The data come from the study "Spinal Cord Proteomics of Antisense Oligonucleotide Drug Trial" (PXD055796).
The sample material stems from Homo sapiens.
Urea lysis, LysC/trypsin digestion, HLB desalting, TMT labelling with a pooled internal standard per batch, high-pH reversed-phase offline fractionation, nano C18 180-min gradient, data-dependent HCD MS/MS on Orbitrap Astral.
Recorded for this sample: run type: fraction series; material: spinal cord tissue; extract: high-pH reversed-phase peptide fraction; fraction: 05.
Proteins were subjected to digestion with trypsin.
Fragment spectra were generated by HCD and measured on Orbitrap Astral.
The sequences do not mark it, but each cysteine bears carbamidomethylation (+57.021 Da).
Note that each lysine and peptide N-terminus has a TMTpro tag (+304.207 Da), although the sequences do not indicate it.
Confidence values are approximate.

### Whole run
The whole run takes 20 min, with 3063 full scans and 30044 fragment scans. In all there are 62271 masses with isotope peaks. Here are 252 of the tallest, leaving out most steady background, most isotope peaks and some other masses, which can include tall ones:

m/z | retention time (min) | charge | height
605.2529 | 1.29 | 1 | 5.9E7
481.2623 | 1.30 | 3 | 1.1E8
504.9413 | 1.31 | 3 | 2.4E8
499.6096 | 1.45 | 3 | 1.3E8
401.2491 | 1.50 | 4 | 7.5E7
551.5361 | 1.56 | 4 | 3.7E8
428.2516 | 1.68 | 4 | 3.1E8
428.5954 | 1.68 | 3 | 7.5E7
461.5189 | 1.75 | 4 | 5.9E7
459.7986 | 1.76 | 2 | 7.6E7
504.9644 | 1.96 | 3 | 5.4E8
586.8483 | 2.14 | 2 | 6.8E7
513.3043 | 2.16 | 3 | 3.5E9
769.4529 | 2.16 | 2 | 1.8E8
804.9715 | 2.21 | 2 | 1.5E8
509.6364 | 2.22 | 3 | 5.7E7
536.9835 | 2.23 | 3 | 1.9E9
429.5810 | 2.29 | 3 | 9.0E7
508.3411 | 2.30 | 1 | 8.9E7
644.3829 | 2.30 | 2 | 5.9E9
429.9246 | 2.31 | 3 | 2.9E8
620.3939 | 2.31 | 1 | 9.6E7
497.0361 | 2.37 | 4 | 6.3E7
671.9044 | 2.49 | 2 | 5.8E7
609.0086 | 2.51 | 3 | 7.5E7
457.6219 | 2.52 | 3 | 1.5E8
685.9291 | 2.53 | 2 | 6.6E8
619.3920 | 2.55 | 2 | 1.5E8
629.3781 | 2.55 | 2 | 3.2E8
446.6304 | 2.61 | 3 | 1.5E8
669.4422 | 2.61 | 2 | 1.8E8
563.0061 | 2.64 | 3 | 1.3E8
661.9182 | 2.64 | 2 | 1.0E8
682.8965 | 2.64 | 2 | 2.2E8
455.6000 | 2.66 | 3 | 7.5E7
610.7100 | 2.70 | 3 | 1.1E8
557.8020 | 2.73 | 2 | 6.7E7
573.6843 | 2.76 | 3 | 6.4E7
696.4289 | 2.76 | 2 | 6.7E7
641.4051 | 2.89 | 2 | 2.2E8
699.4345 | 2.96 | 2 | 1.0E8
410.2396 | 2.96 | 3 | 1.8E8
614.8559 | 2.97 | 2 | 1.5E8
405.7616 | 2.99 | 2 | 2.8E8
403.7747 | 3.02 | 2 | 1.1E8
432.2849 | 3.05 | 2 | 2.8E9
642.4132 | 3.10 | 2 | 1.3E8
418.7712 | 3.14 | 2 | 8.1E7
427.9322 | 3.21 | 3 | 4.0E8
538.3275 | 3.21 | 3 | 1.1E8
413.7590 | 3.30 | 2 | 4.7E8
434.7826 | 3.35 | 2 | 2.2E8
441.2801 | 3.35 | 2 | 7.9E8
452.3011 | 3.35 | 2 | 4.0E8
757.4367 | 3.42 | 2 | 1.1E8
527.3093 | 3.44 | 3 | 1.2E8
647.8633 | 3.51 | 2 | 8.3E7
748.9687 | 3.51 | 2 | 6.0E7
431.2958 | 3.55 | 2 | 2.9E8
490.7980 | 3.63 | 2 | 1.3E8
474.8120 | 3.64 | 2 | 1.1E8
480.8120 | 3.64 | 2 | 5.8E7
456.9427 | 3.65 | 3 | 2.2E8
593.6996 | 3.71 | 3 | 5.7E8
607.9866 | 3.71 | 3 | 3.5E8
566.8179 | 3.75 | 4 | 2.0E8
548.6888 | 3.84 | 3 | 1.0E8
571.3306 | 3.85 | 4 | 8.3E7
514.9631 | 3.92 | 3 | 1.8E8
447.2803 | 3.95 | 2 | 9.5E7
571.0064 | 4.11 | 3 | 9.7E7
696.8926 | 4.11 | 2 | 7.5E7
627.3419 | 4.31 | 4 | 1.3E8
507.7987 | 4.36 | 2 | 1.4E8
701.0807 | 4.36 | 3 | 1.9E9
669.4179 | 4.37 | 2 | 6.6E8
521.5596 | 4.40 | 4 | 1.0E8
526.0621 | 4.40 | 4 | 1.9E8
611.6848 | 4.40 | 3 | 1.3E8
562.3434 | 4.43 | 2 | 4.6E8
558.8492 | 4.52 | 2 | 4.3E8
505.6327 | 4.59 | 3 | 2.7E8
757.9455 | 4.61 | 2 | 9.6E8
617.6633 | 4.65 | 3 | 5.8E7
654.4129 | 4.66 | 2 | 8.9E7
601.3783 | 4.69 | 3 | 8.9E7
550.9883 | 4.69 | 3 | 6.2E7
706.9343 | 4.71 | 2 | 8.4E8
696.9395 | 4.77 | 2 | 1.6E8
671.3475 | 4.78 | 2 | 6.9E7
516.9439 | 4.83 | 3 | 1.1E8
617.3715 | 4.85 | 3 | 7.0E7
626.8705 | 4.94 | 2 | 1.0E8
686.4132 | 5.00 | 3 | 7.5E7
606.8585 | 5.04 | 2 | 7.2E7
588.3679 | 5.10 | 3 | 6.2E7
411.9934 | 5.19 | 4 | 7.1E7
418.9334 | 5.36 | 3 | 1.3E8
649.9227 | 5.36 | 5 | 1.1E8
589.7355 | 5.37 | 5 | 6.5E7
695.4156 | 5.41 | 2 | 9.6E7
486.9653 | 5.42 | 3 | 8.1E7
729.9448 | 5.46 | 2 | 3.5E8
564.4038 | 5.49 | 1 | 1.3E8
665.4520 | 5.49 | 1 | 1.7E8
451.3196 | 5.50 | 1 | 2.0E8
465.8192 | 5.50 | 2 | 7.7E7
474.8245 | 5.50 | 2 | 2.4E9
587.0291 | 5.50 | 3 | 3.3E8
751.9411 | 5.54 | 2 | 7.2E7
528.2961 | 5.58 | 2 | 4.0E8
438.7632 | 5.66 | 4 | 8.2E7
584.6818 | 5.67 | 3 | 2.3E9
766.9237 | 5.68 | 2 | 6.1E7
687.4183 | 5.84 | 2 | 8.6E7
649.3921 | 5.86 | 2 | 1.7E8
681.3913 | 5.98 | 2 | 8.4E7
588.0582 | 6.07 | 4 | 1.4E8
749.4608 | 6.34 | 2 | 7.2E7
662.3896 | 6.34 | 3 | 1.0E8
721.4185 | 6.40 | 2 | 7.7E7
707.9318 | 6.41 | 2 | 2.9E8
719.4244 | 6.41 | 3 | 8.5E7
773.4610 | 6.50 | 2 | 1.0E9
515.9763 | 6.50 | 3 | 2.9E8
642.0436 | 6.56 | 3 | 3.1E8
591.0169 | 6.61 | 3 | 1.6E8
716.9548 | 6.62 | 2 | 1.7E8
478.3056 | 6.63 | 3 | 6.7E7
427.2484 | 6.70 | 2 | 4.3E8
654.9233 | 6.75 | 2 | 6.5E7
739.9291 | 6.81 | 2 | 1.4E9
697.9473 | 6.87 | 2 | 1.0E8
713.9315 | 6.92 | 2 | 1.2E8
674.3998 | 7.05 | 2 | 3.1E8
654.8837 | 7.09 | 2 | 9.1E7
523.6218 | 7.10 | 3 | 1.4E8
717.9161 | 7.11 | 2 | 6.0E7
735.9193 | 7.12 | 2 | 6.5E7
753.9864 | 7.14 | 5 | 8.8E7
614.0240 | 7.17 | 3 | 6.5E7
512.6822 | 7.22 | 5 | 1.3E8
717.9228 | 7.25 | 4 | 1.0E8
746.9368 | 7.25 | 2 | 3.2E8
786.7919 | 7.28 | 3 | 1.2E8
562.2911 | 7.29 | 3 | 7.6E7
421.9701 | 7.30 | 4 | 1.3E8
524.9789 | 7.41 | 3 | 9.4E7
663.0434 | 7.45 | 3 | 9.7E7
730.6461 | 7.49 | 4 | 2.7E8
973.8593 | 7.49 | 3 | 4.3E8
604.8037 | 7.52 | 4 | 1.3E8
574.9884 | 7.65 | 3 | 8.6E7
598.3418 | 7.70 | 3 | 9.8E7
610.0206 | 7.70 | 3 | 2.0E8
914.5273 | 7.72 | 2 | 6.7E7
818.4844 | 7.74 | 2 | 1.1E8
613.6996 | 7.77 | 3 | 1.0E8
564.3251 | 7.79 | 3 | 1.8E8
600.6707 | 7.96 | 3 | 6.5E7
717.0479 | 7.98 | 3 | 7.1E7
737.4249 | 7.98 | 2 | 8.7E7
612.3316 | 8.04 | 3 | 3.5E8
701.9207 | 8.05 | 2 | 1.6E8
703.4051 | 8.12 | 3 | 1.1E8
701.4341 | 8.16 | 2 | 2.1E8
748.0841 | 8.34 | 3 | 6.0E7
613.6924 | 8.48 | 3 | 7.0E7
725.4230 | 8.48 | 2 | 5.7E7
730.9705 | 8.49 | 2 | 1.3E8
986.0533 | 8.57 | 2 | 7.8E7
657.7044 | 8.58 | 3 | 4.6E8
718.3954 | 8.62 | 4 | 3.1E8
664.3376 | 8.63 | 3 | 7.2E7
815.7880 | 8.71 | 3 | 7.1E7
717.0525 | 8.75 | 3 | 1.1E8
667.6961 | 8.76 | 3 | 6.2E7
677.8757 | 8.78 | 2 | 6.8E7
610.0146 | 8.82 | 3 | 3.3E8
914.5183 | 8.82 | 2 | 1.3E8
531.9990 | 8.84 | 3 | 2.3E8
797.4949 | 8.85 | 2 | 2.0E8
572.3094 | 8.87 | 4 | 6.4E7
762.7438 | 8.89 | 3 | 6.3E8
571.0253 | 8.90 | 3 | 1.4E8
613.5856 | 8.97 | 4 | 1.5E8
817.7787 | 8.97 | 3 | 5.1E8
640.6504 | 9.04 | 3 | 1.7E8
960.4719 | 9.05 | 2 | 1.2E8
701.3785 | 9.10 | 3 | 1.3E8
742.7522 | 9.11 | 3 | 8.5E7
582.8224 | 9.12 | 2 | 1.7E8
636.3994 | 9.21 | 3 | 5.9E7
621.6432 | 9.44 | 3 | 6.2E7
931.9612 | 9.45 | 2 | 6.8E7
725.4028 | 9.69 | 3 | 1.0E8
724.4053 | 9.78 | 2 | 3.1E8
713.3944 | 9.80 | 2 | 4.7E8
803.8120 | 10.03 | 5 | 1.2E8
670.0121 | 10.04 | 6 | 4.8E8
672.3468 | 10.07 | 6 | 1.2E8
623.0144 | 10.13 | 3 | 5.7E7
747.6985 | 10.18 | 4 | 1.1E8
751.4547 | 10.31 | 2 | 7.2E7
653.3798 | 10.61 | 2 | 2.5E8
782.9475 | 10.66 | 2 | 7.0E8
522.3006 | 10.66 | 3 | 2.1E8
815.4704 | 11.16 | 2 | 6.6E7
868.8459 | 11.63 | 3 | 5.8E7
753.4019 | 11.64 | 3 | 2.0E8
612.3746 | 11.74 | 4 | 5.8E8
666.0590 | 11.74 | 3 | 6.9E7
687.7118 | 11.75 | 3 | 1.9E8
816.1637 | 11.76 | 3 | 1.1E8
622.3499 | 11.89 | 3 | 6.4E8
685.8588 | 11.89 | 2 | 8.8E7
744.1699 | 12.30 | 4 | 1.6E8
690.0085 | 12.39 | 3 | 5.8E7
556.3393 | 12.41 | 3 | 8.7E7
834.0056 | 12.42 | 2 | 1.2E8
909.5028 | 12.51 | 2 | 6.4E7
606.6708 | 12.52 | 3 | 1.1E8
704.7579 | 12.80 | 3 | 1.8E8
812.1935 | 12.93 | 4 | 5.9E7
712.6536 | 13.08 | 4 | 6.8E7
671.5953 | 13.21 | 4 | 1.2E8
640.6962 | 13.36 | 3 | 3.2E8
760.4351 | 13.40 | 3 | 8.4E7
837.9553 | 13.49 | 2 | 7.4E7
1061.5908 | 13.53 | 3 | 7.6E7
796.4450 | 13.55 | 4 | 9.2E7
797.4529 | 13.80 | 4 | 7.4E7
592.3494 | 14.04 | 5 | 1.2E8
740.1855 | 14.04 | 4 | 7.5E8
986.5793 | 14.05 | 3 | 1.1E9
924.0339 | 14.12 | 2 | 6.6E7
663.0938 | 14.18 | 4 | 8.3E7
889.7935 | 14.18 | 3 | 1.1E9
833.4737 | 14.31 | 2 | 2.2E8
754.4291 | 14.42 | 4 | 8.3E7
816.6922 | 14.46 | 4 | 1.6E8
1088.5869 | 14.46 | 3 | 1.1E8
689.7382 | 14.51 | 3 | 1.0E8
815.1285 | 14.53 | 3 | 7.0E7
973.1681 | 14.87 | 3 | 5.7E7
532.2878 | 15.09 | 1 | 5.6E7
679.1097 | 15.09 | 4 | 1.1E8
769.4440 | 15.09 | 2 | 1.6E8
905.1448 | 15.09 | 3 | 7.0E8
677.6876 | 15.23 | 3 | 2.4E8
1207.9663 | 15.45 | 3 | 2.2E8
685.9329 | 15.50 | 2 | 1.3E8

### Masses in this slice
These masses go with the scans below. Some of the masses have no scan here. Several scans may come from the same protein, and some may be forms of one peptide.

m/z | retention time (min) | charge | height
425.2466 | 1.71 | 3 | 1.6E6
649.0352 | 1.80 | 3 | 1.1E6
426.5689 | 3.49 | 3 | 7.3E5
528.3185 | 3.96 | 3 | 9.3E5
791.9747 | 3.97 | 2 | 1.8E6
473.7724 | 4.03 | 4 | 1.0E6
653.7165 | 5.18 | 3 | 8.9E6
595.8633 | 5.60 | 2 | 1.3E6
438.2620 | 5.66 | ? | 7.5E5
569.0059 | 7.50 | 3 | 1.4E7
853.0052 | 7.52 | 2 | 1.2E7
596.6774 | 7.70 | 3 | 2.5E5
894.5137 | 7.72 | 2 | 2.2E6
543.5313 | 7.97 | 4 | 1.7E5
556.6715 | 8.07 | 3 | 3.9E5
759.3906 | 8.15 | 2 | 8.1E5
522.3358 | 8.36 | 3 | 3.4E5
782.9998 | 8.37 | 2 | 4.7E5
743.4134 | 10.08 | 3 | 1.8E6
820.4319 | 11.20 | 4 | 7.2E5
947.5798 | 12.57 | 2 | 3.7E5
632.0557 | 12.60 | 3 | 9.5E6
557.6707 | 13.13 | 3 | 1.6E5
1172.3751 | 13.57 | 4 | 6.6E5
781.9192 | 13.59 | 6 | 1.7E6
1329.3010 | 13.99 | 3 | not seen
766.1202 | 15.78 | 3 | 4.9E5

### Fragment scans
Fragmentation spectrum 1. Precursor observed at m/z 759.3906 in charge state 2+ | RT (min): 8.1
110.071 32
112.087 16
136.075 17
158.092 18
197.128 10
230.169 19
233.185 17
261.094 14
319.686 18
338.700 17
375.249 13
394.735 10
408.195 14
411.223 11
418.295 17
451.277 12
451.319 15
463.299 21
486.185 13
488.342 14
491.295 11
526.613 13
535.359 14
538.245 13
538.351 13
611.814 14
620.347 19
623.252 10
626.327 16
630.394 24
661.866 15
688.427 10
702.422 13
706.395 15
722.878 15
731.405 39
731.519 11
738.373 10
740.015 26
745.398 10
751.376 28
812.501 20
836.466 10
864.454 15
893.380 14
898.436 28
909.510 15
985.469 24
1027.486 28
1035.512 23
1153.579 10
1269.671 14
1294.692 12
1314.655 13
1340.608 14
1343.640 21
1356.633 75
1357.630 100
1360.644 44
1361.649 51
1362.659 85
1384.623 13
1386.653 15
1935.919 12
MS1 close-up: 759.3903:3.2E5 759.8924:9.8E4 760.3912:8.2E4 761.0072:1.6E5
Candidates:
1) WEMIYSGATR | almost certain, 99%
Peak annotations:
b3: 751.376
y9: 1027.486
y8: 898.436
a1: 463.299
b9: 1343.640
b2: 620.347
y1-NH3: 158.092
Imm-Y: 136.075
Imm-R-NH3: 112.087
b4: 864.454
b1: 491.295
b7-H2O: 1153.579
a4: 836.466

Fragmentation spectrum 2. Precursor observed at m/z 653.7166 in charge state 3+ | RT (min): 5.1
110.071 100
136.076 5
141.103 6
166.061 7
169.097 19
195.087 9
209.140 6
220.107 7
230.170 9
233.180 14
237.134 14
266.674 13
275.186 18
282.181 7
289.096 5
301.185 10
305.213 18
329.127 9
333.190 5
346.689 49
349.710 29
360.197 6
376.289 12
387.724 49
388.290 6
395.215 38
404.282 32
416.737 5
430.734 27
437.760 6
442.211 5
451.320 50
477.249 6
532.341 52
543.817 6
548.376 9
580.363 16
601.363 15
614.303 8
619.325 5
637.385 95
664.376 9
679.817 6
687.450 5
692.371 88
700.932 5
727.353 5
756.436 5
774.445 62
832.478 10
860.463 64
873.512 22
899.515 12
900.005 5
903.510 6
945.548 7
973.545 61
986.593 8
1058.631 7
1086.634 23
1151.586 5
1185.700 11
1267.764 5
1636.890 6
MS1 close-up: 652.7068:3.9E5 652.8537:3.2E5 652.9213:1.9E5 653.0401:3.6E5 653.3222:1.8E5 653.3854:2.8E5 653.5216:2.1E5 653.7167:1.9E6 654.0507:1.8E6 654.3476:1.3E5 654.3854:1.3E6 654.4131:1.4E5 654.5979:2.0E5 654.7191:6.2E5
Candidates:
1) VQCPALIVHGEK | almost certain, 99%
Peak annotations:
Imm-H: 110.071
y3: 637.385
b3: 692.371
b5: 860.463
y4: 774.445
b6: 973.545
b2: 532.341
y1: 451.320
y4++: 387.724
b1: 404.282
b7: 1086.634
y5: 873.512
internal PA: 169.097
whole tag: 305.213
y2: 580.363
internal VH: 237.134
a1: 376.289
b8: 1185.700
a3: 664.376
internal CPA: 329.127
internal HG: 195.087
y6: 986.593
a7: 1058.631
internal PAL: 282.181
a6: 945.548
internal PA-CO: 141.103
internal VH-CO: 209.140
internal CPAL: 442.211
y9: 1267.764
y4-H2O: 756.436
internal QC: 289.096

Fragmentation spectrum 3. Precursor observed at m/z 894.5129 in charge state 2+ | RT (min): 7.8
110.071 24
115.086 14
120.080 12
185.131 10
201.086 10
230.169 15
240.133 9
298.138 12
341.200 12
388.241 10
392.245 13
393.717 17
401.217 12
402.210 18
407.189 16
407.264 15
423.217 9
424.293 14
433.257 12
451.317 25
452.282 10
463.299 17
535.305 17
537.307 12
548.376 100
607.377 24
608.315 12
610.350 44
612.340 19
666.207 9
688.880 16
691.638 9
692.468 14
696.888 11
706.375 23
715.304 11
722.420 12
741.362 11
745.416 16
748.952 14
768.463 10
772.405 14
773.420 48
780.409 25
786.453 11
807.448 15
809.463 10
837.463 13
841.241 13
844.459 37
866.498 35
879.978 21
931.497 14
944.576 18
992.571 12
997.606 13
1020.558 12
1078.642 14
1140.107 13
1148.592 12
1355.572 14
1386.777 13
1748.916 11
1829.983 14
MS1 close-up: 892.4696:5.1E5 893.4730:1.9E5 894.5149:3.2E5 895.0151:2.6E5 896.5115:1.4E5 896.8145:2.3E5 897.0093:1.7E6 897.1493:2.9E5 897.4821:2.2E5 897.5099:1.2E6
Candidates:
1) FGTYAPAEVPK | almost certain, 99%
Peak annotations:
y2: 548.376
b4: 773.420
b3: 610.350
b5: 844.459
y1: 451.317
y6: 944.576
a1: 424.293
y7-H2O: 997.606
Imm-F: 120.080
b1: 452.282
internal APA: 240.133

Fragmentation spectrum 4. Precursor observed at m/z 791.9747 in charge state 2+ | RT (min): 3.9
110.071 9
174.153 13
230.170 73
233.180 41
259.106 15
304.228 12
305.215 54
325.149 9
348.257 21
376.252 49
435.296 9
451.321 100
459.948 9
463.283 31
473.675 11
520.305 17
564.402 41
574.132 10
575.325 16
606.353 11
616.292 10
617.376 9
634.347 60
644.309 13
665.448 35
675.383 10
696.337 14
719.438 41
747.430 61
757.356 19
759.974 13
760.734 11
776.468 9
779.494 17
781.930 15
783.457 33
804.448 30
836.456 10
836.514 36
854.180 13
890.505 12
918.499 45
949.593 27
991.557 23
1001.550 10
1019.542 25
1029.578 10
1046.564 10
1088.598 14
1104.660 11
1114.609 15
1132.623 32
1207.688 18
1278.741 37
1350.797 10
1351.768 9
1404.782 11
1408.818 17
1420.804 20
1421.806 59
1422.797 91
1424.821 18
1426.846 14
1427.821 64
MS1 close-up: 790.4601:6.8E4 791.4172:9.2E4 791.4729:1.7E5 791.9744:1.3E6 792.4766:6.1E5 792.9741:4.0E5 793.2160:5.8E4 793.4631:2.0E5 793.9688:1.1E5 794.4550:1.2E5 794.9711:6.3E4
Candidates:
1) ASGNLGNTLK | almost certain, 99%
Peak annotations:
y1: 451.321
b5: 747.430
b4: 634.347
whole tag: 305.215
b1: 376.252
b7: 918.499
a5: 719.438
y2: 564.402
y5: 836.514
y3: 665.448
parent-NH3++: 783.457
b9: 1132.623
b2: 463.283
b6: 804.448
y6: 949.593
b8: 1019.542
a1: 348.257
y9: 1207.688
b3: 520.305
y4: 779.494
b9-H2O: 1114.609
a7: 890.505
a4: 606.353
a2: 435.296

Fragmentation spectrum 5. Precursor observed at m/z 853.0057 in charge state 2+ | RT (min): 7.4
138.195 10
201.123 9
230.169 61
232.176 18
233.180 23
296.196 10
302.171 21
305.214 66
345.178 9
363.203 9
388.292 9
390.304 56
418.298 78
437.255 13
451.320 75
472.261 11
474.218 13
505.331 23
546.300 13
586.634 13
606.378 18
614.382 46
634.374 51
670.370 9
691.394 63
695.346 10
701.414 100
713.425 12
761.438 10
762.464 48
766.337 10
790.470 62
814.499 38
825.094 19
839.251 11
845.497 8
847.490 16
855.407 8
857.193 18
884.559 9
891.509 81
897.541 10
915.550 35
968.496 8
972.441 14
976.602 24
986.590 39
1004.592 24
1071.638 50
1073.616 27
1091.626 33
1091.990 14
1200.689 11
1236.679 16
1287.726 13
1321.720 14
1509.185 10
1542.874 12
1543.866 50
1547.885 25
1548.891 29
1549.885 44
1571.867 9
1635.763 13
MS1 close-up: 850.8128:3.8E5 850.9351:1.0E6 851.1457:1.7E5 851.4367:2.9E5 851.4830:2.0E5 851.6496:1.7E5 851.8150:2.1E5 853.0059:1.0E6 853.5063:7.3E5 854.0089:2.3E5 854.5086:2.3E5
Candidates:
1) LSEGVTISYK | almost certain, 99%
Peak annotations:
y3: 701.414
b6: 891.509
b1: 418.298
y1: 451.320
whole tag: 305.214
b4: 691.394
b5: 790.470
a1: 390.304
b3: 634.374
y7: 1071.638
a5: 762.464
y2: 614.382
b7-H2O: 986.590
y4: 814.499
y5: 915.550
b8: 1091.626
b8-H2O: 1073.616
b7: 1004.592
a7: 976.602
b2: 505.331
internal TIS: 302.171
a3: 606.378
b9-H2O: 1236.679
y8: 1200.689
y5-H2O: 897.541
internal VT: 201.123

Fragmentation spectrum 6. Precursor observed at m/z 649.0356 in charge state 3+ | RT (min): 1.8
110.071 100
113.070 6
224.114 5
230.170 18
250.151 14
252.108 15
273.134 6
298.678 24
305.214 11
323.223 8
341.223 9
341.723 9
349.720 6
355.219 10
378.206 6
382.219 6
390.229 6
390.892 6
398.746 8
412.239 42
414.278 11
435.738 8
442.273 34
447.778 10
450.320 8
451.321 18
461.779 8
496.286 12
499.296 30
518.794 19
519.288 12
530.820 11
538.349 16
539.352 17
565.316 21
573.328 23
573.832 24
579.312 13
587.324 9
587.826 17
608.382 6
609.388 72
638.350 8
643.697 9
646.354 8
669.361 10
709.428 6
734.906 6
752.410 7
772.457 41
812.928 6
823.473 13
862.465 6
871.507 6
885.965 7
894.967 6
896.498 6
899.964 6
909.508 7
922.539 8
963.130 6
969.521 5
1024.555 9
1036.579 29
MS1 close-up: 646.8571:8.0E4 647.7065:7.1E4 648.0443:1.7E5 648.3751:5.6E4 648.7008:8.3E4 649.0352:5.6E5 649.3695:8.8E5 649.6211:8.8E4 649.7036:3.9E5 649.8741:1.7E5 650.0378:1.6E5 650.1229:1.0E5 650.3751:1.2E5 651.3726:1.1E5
Candidates:
1) HGPINVNHYASK | almost certain, 99%
Peak annotations:
Imm-H: 110.071
y3: 609.388
b5++: 412.239
y4: 772.457
b1: 442.273
b2: 499.296
b7: 1036.579
b3++: 298.678
b7++: 518.794
y1: 451.321
y2: 538.349
internal NH: 252.108
b2++: 250.151
b5: 823.473
whole tag: 305.214
a1: 414.278
b4++: 355.219
b8++: 587.324
b6: 922.539
b6++: 461.779
y11++: 752.410
y5: 909.508
b4: 709.428
internal NH-CO: 224.114

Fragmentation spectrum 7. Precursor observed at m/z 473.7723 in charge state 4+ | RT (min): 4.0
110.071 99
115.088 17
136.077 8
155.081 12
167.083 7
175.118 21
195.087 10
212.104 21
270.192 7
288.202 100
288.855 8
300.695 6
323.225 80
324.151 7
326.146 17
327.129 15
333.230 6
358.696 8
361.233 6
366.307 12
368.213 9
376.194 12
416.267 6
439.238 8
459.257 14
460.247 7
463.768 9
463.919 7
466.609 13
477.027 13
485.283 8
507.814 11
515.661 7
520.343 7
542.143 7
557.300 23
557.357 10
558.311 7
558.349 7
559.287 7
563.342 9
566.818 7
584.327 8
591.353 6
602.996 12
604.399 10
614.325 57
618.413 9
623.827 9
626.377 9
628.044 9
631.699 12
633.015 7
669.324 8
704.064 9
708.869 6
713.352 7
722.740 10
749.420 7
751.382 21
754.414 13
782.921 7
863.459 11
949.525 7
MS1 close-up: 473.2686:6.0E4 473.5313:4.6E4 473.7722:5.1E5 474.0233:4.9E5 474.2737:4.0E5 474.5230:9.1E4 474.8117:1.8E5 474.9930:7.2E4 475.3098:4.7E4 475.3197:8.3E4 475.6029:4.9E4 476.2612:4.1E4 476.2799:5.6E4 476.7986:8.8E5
Candidates:
1) PNNLSLVVHGPGDLR | almost certain, 99%
Peak annotations:
y2: 288.202
Imm-H: 110.071
y6: 614.325
y5: 557.300
y7: 751.382
y1: 175.118
internal GPG: 212.104
internal GPGD: 327.129
y7++: 376.194
y9: 949.525
y2-H2O: 270.192
y4: 460.247

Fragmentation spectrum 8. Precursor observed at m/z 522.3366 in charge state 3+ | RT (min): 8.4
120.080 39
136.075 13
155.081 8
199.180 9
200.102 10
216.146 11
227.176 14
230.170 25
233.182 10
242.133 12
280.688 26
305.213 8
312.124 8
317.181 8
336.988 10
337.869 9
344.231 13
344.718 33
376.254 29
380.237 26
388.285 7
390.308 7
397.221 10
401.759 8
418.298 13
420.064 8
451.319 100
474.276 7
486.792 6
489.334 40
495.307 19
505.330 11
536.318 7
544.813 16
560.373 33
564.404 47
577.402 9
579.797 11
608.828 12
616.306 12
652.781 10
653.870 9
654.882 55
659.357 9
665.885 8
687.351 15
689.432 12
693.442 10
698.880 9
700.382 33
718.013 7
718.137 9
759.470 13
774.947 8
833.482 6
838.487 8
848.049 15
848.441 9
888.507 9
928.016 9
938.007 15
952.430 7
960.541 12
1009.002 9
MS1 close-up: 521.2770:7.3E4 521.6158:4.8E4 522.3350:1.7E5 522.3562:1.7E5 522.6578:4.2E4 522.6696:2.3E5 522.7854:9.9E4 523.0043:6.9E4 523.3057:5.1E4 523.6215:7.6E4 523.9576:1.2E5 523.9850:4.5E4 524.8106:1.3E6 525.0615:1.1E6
Candidates:
1) ALAQAELLK | almost certain, 99%
Peak annotations:
y1: 451.319
y2: 564.404
b2: 489.334
b3: 560.373
b1: 376.254
b5: 759.470
b6: 888.507
whole tag: 305.213

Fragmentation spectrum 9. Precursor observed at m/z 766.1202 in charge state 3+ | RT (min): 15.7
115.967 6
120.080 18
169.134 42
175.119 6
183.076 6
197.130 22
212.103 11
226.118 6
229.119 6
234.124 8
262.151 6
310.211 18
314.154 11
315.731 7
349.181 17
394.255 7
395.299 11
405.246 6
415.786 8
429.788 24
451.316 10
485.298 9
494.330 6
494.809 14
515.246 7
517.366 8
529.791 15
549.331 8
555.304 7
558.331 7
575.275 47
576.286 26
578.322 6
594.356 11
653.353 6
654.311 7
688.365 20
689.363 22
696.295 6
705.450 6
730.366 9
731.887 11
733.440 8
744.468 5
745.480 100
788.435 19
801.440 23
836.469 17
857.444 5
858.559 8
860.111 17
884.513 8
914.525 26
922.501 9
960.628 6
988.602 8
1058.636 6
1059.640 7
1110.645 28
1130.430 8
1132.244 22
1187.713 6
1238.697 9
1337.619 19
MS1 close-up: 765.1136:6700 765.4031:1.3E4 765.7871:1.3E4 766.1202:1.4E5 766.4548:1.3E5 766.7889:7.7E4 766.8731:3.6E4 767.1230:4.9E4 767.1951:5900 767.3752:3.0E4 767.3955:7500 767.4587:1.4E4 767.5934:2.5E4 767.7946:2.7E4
Candidates:
1) VLLDIEAGAPVLLIPESSR | almost certain, 99%
Peak annotations:
b4: 745.480
y5: 575.275
y10: 1110.645
y8: 914.525
y7: 801.440
y6: 688.365
internal PVL: 310.211
y3: 349.181
y12: 1238.697
b2: 517.366
b5: 858.559
b7 iso1: 1059.640
b7: 1058.636
internal GAP: 226.118
y1: 175.119
y2: 262.151

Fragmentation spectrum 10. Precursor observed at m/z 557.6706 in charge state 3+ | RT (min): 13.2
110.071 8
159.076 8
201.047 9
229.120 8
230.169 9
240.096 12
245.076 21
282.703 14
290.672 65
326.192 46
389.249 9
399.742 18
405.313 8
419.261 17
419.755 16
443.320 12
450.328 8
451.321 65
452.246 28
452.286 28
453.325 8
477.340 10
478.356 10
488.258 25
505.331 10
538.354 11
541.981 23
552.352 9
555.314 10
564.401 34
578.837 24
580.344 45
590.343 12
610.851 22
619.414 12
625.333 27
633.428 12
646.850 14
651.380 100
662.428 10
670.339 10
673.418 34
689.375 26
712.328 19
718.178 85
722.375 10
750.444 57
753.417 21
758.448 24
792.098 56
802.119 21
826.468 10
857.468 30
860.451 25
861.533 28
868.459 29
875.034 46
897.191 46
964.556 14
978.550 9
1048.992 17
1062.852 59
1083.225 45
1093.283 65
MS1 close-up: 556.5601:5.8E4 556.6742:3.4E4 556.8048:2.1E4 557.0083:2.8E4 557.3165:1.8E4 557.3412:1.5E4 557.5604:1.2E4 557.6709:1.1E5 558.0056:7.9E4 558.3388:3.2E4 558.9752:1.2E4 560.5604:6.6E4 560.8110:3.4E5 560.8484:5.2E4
Candidates:
1) FQAVLDELK | almost certain, 99%
Peak annotations:
b3: 651.380
y1: 451.321
b4: 750.444
b2: 580.344
y2: 564.401
b1: 452.286
y2++: 282.703
b6: 978.550
a2: 552.352

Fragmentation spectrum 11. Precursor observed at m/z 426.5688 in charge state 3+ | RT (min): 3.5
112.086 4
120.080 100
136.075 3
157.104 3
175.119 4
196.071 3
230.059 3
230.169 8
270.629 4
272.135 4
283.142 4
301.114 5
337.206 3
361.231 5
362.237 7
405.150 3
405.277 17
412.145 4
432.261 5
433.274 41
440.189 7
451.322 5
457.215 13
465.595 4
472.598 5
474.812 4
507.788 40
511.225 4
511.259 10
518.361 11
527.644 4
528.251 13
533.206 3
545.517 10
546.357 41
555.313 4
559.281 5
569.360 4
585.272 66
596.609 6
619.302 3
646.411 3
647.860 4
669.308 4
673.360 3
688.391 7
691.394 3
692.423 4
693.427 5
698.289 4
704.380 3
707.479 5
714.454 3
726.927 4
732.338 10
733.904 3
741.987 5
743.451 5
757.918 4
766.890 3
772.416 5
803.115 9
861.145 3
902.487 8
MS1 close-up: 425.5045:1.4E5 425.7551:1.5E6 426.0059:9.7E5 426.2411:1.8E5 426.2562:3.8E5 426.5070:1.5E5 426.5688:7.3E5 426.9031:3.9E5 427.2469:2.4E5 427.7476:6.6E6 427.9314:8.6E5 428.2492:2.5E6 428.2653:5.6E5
Candidates:
1) GALFGAN[Ammonia-loss]ANR | about even, 40%
2) GALFGANAN[Ammonia-loss]R | less likely, 35%
Peak annotations for the first candidate:
Imm-F: 120.080
y6: 585.272
b2: 433.274
b3: 546.357
a2: 405.277
y4: 457.215
y5: 528.251
a3: 518.361
y7: 732.338
y4-NH3: 440.189
b1: 362.237
b4: 693.427
y2-NH3: 272.135
y5-NH3: 511.225
Imm-R-NH3: 112.086
y1: 175.119

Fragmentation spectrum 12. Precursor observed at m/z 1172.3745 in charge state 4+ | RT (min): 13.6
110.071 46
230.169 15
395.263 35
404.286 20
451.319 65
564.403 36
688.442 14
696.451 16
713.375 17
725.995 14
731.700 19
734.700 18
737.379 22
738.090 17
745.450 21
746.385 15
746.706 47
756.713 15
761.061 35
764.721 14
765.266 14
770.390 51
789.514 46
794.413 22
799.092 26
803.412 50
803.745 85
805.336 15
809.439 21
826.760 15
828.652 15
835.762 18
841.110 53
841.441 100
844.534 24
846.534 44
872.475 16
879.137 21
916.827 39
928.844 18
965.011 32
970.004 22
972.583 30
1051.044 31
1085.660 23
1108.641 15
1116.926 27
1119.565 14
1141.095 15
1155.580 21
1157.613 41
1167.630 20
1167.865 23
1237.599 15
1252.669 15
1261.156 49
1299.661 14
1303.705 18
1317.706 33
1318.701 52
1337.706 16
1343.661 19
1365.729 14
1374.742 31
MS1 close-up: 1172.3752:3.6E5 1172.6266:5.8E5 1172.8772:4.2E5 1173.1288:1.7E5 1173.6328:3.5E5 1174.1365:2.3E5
Candidates:
1) VAVNGVQLHYQQTGEGDHAVLLLPGMLGSGETDFGPQLK isolated at M+2 | highly likely, 90%
Peak annotations:
b21+++ iso1: 841.441
b20+++ iso1: 803.745
y1: 451.319
b21+++: 841.110
y12++: 770.390
b20+++: 803.412
b21++: 1261.156
b18+++: 746.706
y4: 789.514
Imm-H: 110.071
y5: 846.534
y2: 564.403
y4++: 395.263
b22++: 1317.706
b15++: 965.011
b17++: 1051.044
b7: 972.583
b6: 844.534
b8: 1085.660
b5: 745.450
parent-NH3++++: 1167.630
b1: 404.286
y7: 1108.641
b21-NH3++: 1252.669
b18++: 1119.565
b4: 688.442
b23-NH3++: 1365.729

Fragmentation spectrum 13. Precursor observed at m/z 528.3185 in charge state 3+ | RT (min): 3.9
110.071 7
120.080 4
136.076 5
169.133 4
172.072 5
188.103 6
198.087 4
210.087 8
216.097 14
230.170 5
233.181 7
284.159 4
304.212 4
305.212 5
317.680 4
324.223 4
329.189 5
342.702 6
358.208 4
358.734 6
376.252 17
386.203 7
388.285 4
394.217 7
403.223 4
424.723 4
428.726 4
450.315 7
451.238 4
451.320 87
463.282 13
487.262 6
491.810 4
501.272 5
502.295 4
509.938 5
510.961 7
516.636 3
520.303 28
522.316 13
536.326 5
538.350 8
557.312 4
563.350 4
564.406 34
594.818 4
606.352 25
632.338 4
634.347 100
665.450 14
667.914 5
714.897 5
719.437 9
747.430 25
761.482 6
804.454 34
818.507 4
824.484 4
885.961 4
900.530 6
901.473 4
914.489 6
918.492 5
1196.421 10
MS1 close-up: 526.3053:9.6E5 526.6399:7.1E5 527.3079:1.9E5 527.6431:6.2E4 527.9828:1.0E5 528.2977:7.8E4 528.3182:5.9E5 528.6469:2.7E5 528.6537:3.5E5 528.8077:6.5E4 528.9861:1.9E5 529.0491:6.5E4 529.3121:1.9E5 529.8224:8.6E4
Same neutral mass as scan 4, in a different charge state and at about the same time. Shared peaks include that scan's b3, b4, b5, b6, b7, y1, y2 and y3.
Candidates:
1) ASGNLGNTLK | almost certain, 99%
Peak annotations:
b4: 634.347
y1: 451.320
y2: 564.406
b6: 804.454
b3: 520.303
a4: 606.352
b5: 747.430
b1: 376.252
y3: 665.450
internal NT: 216.097
parent-H2O+++: 522.316
b2: 463.282
a5: 719.437
internal LGNT: 386.203
internal NT-CO: 188.103
y4-H2O: 761.482
b7: 918.492
internal GN: 172.072
whole tag: 305.212
internal NT-H2O: 198.087
b7-NH3: 901.473
y5-H2O: 818.507
b3-H2O: 502.295
y3-H2O++: 324.223

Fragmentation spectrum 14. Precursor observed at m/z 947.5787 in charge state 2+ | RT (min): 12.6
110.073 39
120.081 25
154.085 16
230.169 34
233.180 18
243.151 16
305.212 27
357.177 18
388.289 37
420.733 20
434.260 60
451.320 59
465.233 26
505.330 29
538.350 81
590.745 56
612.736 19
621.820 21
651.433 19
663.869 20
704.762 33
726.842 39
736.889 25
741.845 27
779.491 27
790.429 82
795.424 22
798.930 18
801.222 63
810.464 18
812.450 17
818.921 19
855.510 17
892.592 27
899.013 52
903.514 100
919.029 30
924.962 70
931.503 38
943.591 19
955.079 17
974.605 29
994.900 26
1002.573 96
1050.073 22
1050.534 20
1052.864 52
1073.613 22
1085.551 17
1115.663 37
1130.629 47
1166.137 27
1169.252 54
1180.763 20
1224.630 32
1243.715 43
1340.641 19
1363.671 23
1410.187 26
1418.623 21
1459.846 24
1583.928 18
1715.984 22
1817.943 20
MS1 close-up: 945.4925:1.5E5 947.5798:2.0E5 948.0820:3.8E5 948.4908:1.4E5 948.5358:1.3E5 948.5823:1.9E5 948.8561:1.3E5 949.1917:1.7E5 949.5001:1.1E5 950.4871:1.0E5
Candidates:
1) EIGADLVLQISK | almost certain, 99%
Peak annotations:
b6: 903.514
b7: 1002.573
b5: 790.429
y2: 538.350
b1: 434.260
y1: 451.320
b9: 1243.715
b8: 1115.663
y6-NH3: 974.605
y4: 779.491
y5: 892.592
whole tag: 305.212
y3: 651.433
internal IGAD: 357.177

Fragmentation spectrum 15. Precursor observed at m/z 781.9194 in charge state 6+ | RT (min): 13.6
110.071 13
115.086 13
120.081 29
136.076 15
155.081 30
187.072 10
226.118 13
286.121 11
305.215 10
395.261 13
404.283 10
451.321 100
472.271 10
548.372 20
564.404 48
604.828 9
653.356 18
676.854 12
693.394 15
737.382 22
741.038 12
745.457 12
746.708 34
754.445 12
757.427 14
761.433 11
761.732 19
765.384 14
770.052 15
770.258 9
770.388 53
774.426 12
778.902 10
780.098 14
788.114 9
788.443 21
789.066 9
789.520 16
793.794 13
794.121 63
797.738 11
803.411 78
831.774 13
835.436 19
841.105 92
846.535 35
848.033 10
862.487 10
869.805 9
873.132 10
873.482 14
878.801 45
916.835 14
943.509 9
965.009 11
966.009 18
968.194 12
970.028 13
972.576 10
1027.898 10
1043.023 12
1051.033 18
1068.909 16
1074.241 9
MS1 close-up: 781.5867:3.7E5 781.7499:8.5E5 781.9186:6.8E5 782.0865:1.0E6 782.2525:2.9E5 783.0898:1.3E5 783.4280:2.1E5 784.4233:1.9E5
Candidates:
1) VAVNGVQLHYQQTGEGDHAVLLLPGMLGSGETDFGPQLK isolated at M+2 | highly likely, 90%
Peak annotations:
y1: 451.321
b21+++: 841.105
b20+++: 803.411
y12++: 770.388
y2: 564.404
b22+++: 878.801
y5: 846.535
b18+++: 746.708
internal PG: 155.081
Imm-F: 120.081
b17++: 1051.033
y4: 789.520
Imm-Y: 136.076
b10++: 693.394
b11++: 757.427
Imm-H: 110.071
y4++: 395.261
internal PQ: 226.118
b5: 745.457
internal PGM: 286.121
b15++: 965.009
internal GE: 187.072
b1: 404.283
whole tag: 305.215
b7: 972.576

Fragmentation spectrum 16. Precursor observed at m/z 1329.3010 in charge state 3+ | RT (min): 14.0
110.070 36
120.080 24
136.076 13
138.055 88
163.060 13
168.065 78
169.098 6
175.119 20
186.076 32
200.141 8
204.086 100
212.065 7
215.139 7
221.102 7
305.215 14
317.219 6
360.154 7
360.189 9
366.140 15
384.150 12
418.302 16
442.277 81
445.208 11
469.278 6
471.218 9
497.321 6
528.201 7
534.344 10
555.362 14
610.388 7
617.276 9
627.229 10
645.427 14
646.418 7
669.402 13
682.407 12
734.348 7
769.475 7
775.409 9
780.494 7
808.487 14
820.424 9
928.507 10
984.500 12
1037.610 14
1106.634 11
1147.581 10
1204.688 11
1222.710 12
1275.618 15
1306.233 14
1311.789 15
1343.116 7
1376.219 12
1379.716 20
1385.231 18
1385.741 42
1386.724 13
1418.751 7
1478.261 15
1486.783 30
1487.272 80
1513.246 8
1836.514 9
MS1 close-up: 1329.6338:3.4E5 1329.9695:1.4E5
Candidates:
1) LNLYLDSVN[Glycan:HexNAc2Hex5]ETQFCVNIPAVR | highly likely, 90%
Peak annotations:
HexNAc: 204.086
HexNAc fragment: 138.055
y4: 442.277
HexNAc-2H2O: 168.065
Y0++ iso1: 1385.741
HexNAc-H2O: 186.076
Y1++: 1486.783
Imm-F: 120.080
y1: 175.119
Y0++: 1385.231
b1: 418.302
HexHexNAc: 366.140
whole tag: 305.215
b3: 645.427
b4: 808.487
y5: 555.362
Imm-Y: 136.076
y6: 669.402
b8: 1222.710
b8-H2O: 1204.688
y8: 928.507
Hex2HexNAc: 528.201
a4: 780.494
internal PA: 169.098

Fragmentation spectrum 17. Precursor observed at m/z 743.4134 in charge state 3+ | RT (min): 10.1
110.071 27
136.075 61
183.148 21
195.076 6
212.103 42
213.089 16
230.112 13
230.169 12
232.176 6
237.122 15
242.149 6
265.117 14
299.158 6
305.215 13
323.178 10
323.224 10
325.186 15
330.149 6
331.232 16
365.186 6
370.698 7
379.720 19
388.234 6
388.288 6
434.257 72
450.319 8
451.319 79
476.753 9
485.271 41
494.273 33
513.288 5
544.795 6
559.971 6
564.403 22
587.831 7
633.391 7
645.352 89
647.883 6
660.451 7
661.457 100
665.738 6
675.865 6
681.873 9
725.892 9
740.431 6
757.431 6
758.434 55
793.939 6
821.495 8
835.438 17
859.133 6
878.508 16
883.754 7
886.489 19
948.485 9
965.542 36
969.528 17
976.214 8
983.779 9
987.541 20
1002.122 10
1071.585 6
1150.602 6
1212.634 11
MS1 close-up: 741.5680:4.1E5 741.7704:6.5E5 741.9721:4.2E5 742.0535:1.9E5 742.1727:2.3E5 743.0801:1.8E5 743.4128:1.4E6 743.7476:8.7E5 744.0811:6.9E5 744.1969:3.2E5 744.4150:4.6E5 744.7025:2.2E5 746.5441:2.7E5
Candidates:
1) EPNIQTYLSGCPIK | almost certain, 99%
Peak annotations:
y3: 661.457
b3: 645.352
y1: 451.319
b1: 434.257
Imm-Y: 136.075
b4: 758.434
internal PN: 212.103
y6: 965.542
y2: 564.403
b6: 987.541
b5: 886.489
b6-H2O: 969.528
y5: 878.508
y3++: 331.232
internal PNI: 325.186
internal TY-CO: 237.122
internal TY: 265.117
whole tag: 305.215
internal QT: 230.112
b4-H2O: 740.431
internal IQ: 242.149
b7: 1150.602

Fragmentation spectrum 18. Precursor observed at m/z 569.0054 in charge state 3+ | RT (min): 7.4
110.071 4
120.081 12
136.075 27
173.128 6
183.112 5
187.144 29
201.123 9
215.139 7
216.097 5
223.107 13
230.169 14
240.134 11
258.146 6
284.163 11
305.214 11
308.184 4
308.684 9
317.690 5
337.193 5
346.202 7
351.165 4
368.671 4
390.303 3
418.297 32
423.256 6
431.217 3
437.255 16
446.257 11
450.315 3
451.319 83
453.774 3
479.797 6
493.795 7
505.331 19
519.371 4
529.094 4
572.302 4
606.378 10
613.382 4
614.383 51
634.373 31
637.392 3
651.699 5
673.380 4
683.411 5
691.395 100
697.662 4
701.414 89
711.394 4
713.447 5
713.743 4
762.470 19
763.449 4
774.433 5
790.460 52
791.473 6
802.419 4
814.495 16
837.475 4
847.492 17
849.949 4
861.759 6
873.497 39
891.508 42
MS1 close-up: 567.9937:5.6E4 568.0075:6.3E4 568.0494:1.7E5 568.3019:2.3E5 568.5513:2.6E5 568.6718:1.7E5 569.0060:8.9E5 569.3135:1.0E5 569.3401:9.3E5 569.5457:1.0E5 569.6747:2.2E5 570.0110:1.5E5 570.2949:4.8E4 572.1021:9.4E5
Same neutral mass as scan 5, in a different charge state and at about the same time. Recurring here: scan 5's b3, b4, b5, b6, y1, y2, y3 and y4.
Candidates:
1) LSEGVTISYK | almost certain, 99%
Peak annotations:
b4: 691.395
y3: 701.414
y1: 451.319
b5: 790.460
y2: 614.383
b6: 891.508
b6-H2O: 873.497
b1: 418.297
b3: 634.373
internal TI-CO: 187.144
Imm-Y: 136.075
a5: 762.470
b2: 505.331
y4: 814.495
whole tag: 305.214
internal GVT-H2O: 240.134
a3: 606.378
internal VT: 201.123
internal TI: 215.139
internal GVT: 258.146
internal VT-CO: 173.128
internal VT-H2O: 183.112
b4-H2O: 673.380
a1: 390.303

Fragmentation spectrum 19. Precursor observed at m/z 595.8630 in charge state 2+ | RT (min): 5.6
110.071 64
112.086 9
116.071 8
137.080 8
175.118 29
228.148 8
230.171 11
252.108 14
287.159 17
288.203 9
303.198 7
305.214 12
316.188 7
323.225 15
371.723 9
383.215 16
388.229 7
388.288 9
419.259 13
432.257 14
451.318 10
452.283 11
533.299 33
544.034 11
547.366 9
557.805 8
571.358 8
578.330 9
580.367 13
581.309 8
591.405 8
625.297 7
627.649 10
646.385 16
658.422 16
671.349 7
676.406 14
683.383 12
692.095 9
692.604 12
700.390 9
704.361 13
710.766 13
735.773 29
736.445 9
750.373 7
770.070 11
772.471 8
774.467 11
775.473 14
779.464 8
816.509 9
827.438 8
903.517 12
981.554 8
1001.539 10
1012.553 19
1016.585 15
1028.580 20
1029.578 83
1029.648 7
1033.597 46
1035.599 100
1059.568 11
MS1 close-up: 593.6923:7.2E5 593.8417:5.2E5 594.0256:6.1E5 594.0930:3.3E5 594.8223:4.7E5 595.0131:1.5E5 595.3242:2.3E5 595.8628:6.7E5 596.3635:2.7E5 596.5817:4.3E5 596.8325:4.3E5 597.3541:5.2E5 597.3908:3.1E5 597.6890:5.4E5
Candidates:
1) NNLLGSLR | highly likely, 90%
Peak annotations:
b2: 533.299
y1: 175.118
b3: 646.385
y6: 658.422
y4: 432.257
b1: 419.259
whole tag: 305.214
b6: 903.517
Imm-R-NH3: 112.086
y2: 288.203
y7: 772.471

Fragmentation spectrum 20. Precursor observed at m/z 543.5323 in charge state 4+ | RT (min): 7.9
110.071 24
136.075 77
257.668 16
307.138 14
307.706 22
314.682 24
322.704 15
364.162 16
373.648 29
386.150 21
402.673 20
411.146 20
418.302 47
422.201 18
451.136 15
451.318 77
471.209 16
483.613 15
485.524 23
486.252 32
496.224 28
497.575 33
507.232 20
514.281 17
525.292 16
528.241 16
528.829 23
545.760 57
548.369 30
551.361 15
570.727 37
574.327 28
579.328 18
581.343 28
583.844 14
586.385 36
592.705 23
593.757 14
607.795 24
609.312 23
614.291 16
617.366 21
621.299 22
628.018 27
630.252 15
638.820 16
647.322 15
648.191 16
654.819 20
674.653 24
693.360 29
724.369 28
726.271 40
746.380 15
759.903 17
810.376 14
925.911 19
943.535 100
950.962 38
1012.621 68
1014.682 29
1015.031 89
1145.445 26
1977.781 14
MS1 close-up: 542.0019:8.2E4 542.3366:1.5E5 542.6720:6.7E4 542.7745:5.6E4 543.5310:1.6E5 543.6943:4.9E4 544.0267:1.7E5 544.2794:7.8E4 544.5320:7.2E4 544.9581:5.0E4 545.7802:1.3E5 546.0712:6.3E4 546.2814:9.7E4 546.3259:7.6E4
Candidates: no peptide assigned

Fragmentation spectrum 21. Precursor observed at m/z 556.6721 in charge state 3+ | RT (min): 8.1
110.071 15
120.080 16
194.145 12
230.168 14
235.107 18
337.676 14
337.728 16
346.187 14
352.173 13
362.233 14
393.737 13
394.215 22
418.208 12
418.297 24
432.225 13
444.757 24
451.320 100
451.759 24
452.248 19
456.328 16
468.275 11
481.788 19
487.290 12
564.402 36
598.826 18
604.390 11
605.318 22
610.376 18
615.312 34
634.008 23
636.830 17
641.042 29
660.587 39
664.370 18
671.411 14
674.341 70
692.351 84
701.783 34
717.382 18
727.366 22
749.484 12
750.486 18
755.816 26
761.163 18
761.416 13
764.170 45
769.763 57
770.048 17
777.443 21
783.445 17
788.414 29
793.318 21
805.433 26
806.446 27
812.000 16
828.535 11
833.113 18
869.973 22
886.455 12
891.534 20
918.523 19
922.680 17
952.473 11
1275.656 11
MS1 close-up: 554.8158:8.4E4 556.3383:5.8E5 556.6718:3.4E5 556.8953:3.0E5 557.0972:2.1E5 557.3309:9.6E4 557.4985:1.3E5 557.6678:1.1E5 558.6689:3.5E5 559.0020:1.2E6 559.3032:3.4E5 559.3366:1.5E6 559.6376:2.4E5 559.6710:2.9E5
Candidates:
1) GENSILGQLK isolated at M+1 | almost certain, 99%
Peak annotations:
y1: 451.320
b4: 692.351
b4-H2O: 674.341
y2: 564.402
b5-NH3: 788.414
b5: 805.433
b3: 605.318
a5: 777.443
b6: 918.523
y4 iso1: 750.486
b1: 362.233
y4: 749.484

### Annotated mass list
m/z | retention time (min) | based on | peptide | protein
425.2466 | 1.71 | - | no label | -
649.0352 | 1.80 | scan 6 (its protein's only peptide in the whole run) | HGPINVNHYASK | NINJ1 (rests on one peptide)
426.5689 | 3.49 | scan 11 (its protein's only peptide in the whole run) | GALFGAN[Ammonia-loss]ANR (only a guess) | ATP6V1E1, if the peptide is right (rests on one peptide)
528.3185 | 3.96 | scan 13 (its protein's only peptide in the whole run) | ASGNLGNTLK | GPSM1 (or a close relative) (rests on one peptide)
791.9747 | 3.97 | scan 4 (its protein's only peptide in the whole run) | ASGNLGNTLK | GPSM1 (or a close relative) (rests on one peptide)
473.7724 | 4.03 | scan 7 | PNNLSLVVHGPGDLR | SORD
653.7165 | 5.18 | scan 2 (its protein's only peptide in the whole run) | VQCPALIVHGEK | BPHL (rests on one peptide)
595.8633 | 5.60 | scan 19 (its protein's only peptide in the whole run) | NNLLGSLR | DDHD2 (rests on one peptide)
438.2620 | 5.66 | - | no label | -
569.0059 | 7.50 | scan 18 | LSEGVTISYK | ITGB1
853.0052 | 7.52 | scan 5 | LSEGVTISYK | ITGB1
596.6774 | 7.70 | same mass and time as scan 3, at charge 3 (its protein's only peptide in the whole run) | FGTYAPAEVPK | AKR1C1 (or a close relative) (rests on one peptide)
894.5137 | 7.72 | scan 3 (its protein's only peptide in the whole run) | FGTYAPAEVPK | AKR1C1 (or a close relative) (rests on one peptide)
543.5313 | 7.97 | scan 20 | no label | -
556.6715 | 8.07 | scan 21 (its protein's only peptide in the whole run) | GENSILGQLK isolated at M+1 | PLD1 (rests on one peptide)
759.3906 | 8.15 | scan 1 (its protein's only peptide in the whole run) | WEMIYSGATR | FNDC3A (rests on one peptide)
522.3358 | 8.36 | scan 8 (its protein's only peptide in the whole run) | ALAQAELLK | SCAMP1 (rests on one peptide)
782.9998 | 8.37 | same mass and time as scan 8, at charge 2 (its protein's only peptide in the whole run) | ALAQAELLK | SCAMP1 (rests on one peptide)
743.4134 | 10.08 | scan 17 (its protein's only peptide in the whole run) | EPNIQTYLSGCPIK | PLD1 (rests on one peptide)
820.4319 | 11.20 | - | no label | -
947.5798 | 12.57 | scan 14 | EIGADLVLQISK | SORD
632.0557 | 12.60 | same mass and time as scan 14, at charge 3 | EIGADLVLQISK | SORD
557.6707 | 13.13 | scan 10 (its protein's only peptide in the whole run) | FQAVLDELK | TAF7 (rests on one peptide)
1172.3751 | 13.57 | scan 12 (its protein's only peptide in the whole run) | VAVNGVQLHYQQTGEGDHAVLLLPGMLGSGETDFGPQLK isolated at M+2 | BPHL (rests on one peptide)
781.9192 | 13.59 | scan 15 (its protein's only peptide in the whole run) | VAVNGVQLHYQQTGEGDHAVLLLPGMLGSGETDFGPQLK isolated at M+2 | BPHL (rests on one peptide)
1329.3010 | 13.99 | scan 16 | LNLYLDSVN[Glycan:HexNAc2Hex5]ETQFCVNIPAVR | CD109
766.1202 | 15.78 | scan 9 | VLLDIEAGAPVLLIPESSR | VPS13D

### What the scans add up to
- Scans 2, 12 and 15: 2 peptides of Serine hydrolase BPHL (BPHL, Q86WA6). These scans cover residues 44-82 and 232-243 of its 291 residues.
- Scans 7 and 14: 2 peptides of Sorbitol dehydrogenase (SORD, Q00796). These scans cover residues 7-21 and 215-226 of its 357 residues.
- Scans 17 and 21: 2 peptides of Phospholipase D1 (PLD1, Q13393). These scans cover residues 69-82 and 853-862 of its 1074 residues.